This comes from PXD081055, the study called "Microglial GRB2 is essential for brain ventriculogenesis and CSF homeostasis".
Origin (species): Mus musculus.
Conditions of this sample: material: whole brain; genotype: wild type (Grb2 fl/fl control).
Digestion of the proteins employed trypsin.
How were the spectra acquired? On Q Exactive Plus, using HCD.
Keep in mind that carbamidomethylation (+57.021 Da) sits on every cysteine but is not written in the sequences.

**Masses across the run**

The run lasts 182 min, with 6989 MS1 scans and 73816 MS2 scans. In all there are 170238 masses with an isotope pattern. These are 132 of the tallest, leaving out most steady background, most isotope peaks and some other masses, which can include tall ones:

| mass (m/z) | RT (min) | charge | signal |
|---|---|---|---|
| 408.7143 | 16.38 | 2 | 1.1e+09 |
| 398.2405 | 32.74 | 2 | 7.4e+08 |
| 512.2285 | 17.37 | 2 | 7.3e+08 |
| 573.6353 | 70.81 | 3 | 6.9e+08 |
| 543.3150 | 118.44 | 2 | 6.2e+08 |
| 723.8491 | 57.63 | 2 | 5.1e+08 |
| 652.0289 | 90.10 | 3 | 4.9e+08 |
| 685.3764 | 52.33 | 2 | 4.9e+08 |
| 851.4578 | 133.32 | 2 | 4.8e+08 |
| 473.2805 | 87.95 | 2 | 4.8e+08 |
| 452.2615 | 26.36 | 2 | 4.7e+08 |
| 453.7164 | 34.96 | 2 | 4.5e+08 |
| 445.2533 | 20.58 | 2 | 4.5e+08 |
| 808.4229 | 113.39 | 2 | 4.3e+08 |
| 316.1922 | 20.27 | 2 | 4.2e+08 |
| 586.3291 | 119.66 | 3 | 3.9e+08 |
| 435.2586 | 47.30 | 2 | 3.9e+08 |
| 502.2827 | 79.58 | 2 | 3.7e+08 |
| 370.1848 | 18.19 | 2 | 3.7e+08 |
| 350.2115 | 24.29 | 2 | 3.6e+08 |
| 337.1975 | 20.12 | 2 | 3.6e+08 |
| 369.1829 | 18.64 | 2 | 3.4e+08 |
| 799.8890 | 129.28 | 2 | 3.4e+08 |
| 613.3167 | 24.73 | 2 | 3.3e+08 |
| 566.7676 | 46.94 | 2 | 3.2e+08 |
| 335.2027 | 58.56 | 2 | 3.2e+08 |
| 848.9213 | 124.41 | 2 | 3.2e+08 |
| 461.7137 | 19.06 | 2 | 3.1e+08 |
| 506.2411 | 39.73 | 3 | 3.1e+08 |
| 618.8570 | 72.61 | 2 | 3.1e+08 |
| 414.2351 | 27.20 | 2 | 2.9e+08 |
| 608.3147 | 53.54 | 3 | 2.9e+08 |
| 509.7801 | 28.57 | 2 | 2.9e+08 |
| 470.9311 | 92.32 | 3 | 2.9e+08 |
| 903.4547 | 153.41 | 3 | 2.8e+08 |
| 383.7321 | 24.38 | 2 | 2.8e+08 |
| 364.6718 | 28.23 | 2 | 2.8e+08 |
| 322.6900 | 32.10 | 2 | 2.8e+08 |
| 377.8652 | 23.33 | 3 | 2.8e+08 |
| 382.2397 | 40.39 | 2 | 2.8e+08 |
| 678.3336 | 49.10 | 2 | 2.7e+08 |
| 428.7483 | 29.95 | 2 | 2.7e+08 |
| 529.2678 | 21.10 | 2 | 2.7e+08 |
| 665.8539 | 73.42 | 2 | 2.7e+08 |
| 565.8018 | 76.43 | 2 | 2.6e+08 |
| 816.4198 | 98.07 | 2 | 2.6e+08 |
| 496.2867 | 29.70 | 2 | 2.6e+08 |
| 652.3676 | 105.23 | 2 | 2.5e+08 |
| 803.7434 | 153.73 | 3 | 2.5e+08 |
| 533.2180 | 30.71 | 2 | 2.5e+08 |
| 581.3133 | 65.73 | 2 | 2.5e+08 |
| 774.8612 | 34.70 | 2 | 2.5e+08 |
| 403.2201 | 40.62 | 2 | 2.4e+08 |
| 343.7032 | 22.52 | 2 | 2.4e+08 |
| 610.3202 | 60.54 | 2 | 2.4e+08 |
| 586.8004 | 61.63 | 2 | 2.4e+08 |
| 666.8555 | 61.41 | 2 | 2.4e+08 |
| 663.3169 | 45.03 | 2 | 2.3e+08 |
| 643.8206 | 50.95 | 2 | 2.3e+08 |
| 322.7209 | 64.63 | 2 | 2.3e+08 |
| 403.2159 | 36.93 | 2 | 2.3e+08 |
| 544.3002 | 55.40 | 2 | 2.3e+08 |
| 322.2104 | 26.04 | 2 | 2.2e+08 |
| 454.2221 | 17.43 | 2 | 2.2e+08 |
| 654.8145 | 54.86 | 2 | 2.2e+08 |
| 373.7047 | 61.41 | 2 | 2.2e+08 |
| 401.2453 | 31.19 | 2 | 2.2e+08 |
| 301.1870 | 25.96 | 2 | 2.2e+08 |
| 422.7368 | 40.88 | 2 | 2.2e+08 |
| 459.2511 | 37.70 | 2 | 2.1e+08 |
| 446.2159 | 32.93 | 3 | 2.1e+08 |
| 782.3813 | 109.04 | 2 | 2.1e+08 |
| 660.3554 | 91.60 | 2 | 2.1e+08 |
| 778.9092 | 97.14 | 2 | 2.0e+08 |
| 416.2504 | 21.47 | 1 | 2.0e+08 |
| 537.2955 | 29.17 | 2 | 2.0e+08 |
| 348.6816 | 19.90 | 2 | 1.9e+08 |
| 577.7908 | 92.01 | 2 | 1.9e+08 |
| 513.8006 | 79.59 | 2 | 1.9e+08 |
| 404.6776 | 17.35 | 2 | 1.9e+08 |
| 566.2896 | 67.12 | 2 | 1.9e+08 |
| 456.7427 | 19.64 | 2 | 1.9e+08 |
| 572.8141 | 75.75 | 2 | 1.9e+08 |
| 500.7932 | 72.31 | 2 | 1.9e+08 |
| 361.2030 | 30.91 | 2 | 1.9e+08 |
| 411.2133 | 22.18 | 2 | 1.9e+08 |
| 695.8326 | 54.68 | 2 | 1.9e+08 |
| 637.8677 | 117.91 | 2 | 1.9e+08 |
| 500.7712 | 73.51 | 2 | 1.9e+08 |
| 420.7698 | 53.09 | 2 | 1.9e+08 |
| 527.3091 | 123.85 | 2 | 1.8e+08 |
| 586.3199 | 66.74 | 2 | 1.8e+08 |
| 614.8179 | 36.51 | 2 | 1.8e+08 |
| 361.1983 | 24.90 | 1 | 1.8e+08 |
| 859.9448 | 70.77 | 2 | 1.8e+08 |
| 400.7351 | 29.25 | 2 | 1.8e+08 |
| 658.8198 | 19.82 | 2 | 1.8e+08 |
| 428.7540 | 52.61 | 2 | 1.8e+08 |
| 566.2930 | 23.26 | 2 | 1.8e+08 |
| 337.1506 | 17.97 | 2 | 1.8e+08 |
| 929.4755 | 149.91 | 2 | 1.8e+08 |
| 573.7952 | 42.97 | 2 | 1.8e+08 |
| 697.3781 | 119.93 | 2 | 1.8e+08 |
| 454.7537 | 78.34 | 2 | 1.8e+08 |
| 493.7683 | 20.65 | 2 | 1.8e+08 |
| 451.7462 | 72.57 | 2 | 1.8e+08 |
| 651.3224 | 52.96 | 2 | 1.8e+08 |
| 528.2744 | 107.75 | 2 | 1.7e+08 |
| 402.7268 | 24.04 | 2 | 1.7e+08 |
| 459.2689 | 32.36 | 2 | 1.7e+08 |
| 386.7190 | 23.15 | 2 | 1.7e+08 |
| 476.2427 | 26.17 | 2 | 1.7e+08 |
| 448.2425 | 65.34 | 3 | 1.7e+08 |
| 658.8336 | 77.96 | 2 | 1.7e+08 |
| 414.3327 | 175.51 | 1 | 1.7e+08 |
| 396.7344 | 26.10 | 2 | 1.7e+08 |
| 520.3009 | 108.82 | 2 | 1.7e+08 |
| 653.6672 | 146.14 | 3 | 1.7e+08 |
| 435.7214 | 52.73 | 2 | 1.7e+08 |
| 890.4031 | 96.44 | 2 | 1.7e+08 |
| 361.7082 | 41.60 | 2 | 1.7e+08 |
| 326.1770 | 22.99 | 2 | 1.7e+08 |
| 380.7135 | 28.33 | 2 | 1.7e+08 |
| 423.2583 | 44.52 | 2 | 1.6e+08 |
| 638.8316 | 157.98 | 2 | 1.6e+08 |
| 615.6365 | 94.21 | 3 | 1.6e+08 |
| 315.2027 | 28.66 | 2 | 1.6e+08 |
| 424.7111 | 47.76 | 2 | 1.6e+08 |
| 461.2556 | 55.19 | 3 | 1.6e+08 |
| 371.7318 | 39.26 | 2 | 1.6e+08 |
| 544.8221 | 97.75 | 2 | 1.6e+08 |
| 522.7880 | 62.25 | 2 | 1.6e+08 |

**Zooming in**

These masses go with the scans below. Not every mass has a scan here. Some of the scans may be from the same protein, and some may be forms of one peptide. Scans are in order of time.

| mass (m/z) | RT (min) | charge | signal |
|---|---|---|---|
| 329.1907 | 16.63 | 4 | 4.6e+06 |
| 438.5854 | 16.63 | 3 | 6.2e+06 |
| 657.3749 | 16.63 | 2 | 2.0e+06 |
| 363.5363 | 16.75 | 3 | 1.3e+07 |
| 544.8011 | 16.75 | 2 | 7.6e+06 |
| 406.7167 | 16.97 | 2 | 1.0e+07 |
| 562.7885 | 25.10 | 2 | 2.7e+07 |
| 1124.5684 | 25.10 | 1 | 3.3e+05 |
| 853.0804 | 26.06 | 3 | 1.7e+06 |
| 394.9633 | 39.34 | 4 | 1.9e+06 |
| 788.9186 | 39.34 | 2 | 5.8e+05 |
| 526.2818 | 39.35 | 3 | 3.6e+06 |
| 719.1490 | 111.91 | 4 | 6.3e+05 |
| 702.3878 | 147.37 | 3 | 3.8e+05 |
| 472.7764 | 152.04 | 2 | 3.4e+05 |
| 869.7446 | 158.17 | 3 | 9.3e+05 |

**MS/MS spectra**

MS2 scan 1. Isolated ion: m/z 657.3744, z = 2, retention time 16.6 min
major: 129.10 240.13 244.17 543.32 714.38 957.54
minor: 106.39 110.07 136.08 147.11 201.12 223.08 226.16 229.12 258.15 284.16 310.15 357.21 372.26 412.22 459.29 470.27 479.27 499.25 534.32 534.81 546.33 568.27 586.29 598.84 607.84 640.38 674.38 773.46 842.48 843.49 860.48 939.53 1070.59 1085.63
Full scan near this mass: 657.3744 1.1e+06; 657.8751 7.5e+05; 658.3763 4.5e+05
Identified fragments:
147.11,y1 +K
244.17,y2 +P
372.26,y3 +K
459.29,y4 +S
546.33,y5 +S
674.38,y6 +Q
773.46,y7 +V
860.48,y8 +S
957.54,y9 +P
479.27,y9^2
1085.63,y10 +K
543.32,y10^2
607.84,y11^2 +E
229.12,b2 +VE
357.21,b3 +K
1070.59,b10
129.10,y1-18
226.16,y2-18
842.48,y8-18
939.53,y9-18
470.27,y9-18^2
534.32,y10-18^2
534.81,y10-17^2
598.84,y11-18^2
201.12,a2
240.13,internal EK-18
258.15,internal EK
284.16,internal PSV
412.22,internal PSVQ
499.25,internal PSVQS
586.29,internal PSVQSS
Peptide call: VEKPSVQSSKPK (0.99)
Source protein: Microtubule-associated protein 6 (Map6, Q7TSJ2)

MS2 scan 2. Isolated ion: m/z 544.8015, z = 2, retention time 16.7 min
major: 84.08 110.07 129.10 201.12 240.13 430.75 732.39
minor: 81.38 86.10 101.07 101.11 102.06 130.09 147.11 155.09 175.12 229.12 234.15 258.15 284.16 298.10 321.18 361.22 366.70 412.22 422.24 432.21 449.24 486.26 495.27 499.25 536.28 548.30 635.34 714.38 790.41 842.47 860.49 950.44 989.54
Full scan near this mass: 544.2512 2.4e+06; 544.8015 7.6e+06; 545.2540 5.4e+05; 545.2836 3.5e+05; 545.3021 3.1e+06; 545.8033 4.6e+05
Relative to scan 1, the neutral mass is about 225.15 Da lighter. Recurring here: that scan's b2 and y1. Shifted by that mass: that scan's y4 to 234.15 (y2 here), y5 to 321.18 (y3 here), y6 to 449.24 (y4 here), y7 to 548.30 (y5 here), y8 to 635.34 (y6 here).
Identified fragments:
147.11,y1 +K
234.15,y2 +S
321.18,y3 +S
449.24,y4 +Q
548.30,y5 +V
635.34,y6 +S
732.39,y7 +P
366.70,y7^2
860.49,y8 +K
430.75,y8^2
989.54,y9 +E
495.27,y9^2
229.12,b2 +VE
129.10,y1-18
130.09,y1-17
432.21,y4-17
714.38,y7-18
842.47,y8-18
422.24,y8-17^2
486.26,y9-18^2
201.12,a2
536.28,precursor-17^2
240.13,internal EK-18
258.15,internal EK
284.16,internal PSV
412.22,internal PSVQ
499.25,internal PSVQS
84.08,imm K-17
101.07,imm Q
101.11,imm K
102.06,imm E
Peptide call: VEKPSVQSSK (0.99)
Source protein: Microtubule-associated protein 6 (Map6, Q7TSJ2)

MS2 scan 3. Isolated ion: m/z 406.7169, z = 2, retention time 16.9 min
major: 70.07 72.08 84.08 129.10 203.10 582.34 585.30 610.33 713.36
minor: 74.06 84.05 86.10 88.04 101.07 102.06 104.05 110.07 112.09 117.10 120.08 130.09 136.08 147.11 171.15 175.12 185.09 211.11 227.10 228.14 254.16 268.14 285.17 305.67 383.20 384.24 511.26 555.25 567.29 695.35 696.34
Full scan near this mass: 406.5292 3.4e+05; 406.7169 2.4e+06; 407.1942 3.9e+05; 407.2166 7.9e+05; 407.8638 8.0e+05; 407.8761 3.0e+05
Identified fragments:
203.10,y2 +PS
585.30,y5 +RPE
713.36,y6 +Q
228.14,b2 +VQ
384.24,b3 +R
610.33,b5 +PE
305.67,b5^2
88.04,y1-18
185.09,y2-18
567.29,y5-18
695.35,y6-18
696.34,y6-17
211.11,b2-17
582.34,a5
227.10,internal PE
254.16,internal RP
285.17,internal QR
383.20,internal RPE
511.26,internal QRPE
70.07,imm P
72.08,imm V
84.05,imm E-18
101.07,imm Q
102.06,imm E
112.09,imm R-17
Peptide call: VQRPEPS (0.90)
Source protein: Microtubule-associated protein 6 (Map6, Q7TSJ2)

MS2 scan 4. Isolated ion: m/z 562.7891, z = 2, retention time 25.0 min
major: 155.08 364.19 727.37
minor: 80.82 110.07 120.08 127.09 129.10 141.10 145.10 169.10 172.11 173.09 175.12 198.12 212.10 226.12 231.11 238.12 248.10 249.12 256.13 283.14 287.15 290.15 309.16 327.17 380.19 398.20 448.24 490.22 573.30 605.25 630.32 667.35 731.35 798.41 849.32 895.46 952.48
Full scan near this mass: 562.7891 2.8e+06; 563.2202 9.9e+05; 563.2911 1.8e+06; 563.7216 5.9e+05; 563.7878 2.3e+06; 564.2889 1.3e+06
Identified fragments:
175.12,y1 +R
290.15,y2 +D
573.30,y5 +PSV
630.32,y6 +G
727.37,y7 +P
364.19,y7^2
798.41,y8 +A
895.46,y9 +P
448.24,y9^2
952.48,y10 +G
173.09,b2 +AT
327.17,b4 +GP
398.20,b5 +A
155.08,b2-18
212.10,b3-18
309.16,b4-18
380.19,b5-18
145.10,a2
141.10,internal PA-28
169.10,internal PA
226.12,internal GPA
238.12,internal TGP-18
256.13,internal TGP
Peptide call: ATGPAPGPSVDR (0.99)
Source protein: Microtubule-associated protein 6 (Map6, Q7TSJ2)

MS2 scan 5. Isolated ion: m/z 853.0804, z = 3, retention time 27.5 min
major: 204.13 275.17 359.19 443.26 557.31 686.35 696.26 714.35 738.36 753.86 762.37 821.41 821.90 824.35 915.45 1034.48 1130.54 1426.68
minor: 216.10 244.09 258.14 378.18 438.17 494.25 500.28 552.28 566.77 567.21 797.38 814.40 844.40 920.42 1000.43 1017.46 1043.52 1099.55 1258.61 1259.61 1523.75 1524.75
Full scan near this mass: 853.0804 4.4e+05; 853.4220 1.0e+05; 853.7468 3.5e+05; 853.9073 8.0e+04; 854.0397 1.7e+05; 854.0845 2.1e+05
Identified fragments:
204.13,y2 +GK
275.17,y3 +A
443.26,y5 +PA
500.28,y6 +G
557.31,y7 +G
686.35,y8 +E
814.40,y9 +Q
915.45,y10 +T
1043.52,y11 +Q
1130.54,y12 +S
1258.61,y13 +Q
1426.68,y15 +PA
1523.75,y16 +P
762.37,y16^2
244.09,b2 +NE
438.17,b4 +GH
567.21,b5 +E
696.26,b6 +E
824.35,b7 +K
1034.48,b9 +PL
714.35,b13^2
821.90,b15^2 +SQ
258.14,y3-17
797.38,y9-17
753.86,y16-17^2
1017.46,b9-17
216.10,a2
1259.61,y13 isotope
1524.75,y16 isotope
Peptide call: NEGHEEKPLPPAQSQTQEGGPAAGK (0.99)
Source protein: Microtubule-associated protein 6 (Map6, Q7TSJ2)

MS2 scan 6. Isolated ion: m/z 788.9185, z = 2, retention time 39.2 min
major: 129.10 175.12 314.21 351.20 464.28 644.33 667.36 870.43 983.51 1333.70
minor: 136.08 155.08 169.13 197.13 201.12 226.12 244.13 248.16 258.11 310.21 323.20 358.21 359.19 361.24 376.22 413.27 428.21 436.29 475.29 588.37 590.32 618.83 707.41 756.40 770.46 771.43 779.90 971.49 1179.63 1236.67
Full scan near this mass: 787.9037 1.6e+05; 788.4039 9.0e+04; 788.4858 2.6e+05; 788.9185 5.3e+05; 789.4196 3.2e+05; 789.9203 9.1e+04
Identified fragments:
175.12,y1 +R
644.33,y5
870.43,y7 +PE
983.51,y8 +I
1179.63,y10 +PV
590.32,y10^2
618.83,y11^2 +G
1333.70,y12 +P
667.36,y12^2
244.13,b2 +KD
707.41,b7
226.12,b2-18
779.90,precursor-18^2
155.08,internal PG
169.13,internal PV-28
197.13,internal PV
310.21,internal PVI
351.20,internal PGPV
464.28,internal PGPVI
Peptide call: KDPGPVIPEPEKDR (0.99)
Source protein: Microtubule-associated protein 6 (Map6, Q7TSJ2)

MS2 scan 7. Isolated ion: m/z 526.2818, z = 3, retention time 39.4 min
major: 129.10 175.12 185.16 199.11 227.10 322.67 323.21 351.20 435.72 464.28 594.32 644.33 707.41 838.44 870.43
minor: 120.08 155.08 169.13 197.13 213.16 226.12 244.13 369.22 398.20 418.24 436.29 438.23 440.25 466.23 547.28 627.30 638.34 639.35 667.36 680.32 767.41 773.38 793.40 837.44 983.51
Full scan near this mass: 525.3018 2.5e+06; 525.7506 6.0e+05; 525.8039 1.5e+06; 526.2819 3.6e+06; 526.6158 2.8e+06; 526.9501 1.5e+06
The same neutral mass as scan 6, in a different charge state and at about the same time. Recurring here: scan 6's b2, b7, y1, y5, y7, y8 and y12^2.
Identified fragments:
175.12,y1 +R
418.24,y3 +KD
547.28,y4 +E
644.33,y5 +P
322.67,y5^2
773.38,y6 +E
870.43,y7 +P
435.72,y7^2
983.51,y8 +I
667.36,y12^2
244.13,b2 +KD
398.20,b4 +PG
594.32,b6 +PV
707.41,b7 +I
627.30,y5-17
226.12,b2-18
227.10,b2-17
155.08,internal PG
169.13,internal PV-28
185.16,internal VI-28
197.13,internal PV
213.16,internal VI
351.20,internal PGPV
464.28,internal PGPVI
Peptide call: KDPGPVIPEPEKDR (0.99)
Source protein: Microtubule-associated protein 6 (Map6, Q7TSJ2)

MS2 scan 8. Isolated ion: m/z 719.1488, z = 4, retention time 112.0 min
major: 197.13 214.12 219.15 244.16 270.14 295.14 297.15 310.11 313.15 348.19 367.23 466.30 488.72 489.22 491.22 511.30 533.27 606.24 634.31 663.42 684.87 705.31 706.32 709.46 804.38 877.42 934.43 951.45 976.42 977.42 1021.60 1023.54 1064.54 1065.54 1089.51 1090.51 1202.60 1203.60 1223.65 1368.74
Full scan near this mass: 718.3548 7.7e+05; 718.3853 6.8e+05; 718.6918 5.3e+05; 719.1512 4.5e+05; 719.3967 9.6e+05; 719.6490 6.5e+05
Identified fragments:
244.16,y2 +PK
709.46,y7
1021.60,y10 +PSQ
511.30,y10^2
310.11,b3 +GDH
706.32,b6 +PWI
1368.74,b12
684.87,b12^2
270.14,internal PAT
295.14,internal SQP-18
313.15,internal SQP
367.23,internal PVLG
466.30,internal PVLGV
663.42,internal PKPVQI
Peptide call: GDHPWIPKPVQIPATSQPSQPVLGVPK (0.60)
Source protein: Microtubule-associated protein 6 (Map6, Q7TSJ2), if the peptide is right
Looks chimeric with: GQIEEAGWSYVGGWTGQGGSK [z=3] - y4 348.19, y6 533.27, y7 634.31, y9 877.42, y10 934.43

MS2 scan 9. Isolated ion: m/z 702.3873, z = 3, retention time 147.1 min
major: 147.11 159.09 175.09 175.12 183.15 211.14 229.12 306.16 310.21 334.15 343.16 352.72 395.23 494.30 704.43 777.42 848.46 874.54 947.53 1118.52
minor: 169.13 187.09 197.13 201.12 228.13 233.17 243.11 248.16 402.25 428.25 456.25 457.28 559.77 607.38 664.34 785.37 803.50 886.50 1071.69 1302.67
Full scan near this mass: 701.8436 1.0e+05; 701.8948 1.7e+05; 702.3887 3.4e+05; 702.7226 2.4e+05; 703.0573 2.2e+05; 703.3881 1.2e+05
Identified fragments:
147.11,y1 +K
248.16,y2 +T
395.23,y3 +F
494.30,y4 +V
607.38,y5 +L
704.43,y6 +P
352.72,y6^2
803.50,y7 +V
874.54,y8 +A
886.50,y16^2
334.15,b2 +FW
1118.52,b9
559.77,b9^2
306.16,a2
169.13,internal VP-28
183.15,internal PL-28
197.13,internal VP
211.14,internal PL
243.11,internal NQ
310.21,internal VPL
428.25,internal LDKA
457.28,internal PLVF
159.09,imm W
Peptide call: FWNQLDKADIAVPLVFTK (0.99)
Source protein: Microtubule-associated protein 6 (Map6, Q7TSJ2)
Looks chimeric with: LDNLVAIFDINR [z=2] - y1 175.12, b2 229.12, b3 343.16, y3 402.25, b4 456.25, y5 664.34, y6 777.42, y7 848.46, y8 947.53

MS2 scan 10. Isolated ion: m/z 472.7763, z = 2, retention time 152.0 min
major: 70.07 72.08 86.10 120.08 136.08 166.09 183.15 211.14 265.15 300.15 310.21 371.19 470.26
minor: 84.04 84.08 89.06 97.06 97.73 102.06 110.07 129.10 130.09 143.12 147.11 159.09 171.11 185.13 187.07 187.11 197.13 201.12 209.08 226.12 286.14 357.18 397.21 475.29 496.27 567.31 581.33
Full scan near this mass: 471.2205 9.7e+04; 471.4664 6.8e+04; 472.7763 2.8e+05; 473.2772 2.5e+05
Identified fragments:
166.09,y1 +F
265.15,y2 +V
475.29,y4 +PL
187.07,b2 +AD
300.15,b3 +I
371.19,b4 +A
470.26,b5 +V
567.31,b6 +P
143.12,internal AV-28
171.11,internal AV
183.15,internal PL-28
185.13,internal IA
197.13,internal VP
211.14,internal PL
310.21,internal VPL
70.07,imm P
72.08,imm V
86.10,imm L/I
120.08,imm F
Peptide call: ADIAVPLVF (0.99)
Source protein: Microtubule-associated protein 6 (Map6, Q7TSJ2)

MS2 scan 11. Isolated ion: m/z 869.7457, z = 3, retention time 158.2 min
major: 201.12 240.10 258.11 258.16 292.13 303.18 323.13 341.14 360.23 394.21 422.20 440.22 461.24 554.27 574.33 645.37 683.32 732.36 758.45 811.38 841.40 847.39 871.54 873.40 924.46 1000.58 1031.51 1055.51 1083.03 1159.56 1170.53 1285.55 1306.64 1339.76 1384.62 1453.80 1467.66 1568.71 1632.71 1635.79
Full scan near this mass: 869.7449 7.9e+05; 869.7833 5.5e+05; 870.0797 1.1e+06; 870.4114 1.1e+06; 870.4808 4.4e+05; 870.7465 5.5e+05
Identified fragments:
303.18,y2 +QR
554.27,y4 +NH
683.32,y5 +E
811.38,y6 +Q
924.46,y7 +L
1055.51,y8 +M
1170.53,y9 +D
1285.55,y10 +D
1384.62,y11 +V
1632.71,y13 +TM(ox)
873.40,y14^2 +L
258.11,b2 +EQ
1467.66,y12-64
1568.71,y13-64
841.40,y14-64^2
240.10,b2-18
341.14,b3-18
440.22,b4-18
201.12,internal TV
292.13,internal QY
Peptide call: EQTVQYILTM(ox)VDDMLQENHQR (0.99)
Source protein: V-type proton ATPase subunit H (Atp6v1h, Q8BVE3)
Looks chimeric with: WVGGPEIELIAIATGGR [z=2] - y5 461.24, y6 574.33, y7 645.37, y8 758.45, y10 1000.58, y13 1339.76, y15 1453.80

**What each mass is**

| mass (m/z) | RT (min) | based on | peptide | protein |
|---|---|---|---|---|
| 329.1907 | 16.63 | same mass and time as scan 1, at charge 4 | VEKPSVQSSKPK | Map6 |
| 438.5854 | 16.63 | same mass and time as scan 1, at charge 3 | VEKPSVQSSKPK | Map6 |
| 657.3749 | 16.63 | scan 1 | VEKPSVQSSKPK | Map6 |
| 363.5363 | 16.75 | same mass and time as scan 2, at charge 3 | VEKPSVQSSK | Map6 |
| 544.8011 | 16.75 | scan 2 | VEKPSVQSSK | Map6 |
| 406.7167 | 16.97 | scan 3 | VQRPEPS | Map6 |
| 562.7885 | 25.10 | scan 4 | ATGPAPGPSVDR | Map6 |
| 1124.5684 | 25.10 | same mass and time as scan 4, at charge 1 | ATGPAPGPSVDR | Map6 |
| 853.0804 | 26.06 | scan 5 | NEGHEEKPLPPAQSQTQEGGPAAGK | Map6 |
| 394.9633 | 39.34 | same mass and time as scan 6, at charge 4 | KDPGPVIPEPEKDR | Map6 |
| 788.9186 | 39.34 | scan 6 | KDPGPVIPEPEKDR | Map6 |
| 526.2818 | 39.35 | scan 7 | KDPGPVIPEPEKDR | Map6 |
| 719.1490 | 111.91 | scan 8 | GDHPWIPKPVQIPATSQPSQPVLGVPK (uncertain) | Map6, if the peptide is right |
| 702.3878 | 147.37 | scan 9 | FWNQLDKADIAVPLVFTK | Map6 |
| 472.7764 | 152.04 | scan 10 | ADIAVPLVF | Map6 |
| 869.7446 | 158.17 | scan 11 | EQTVQYILTM(ox)VDDMLQENHQR | Atp6v1h |

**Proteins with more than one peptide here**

- Scans 1, 2, 3, 4, 5, 6, 7, 9 and 10: 8 peptides of Microtubule-associated protein 6 (Map6, Q7TSJ2). These scans cover residues 15-32, 78-89, 128-134, 248-272, 503-514 and 717-730 of its 906 residues. Scan 8 may belong here too.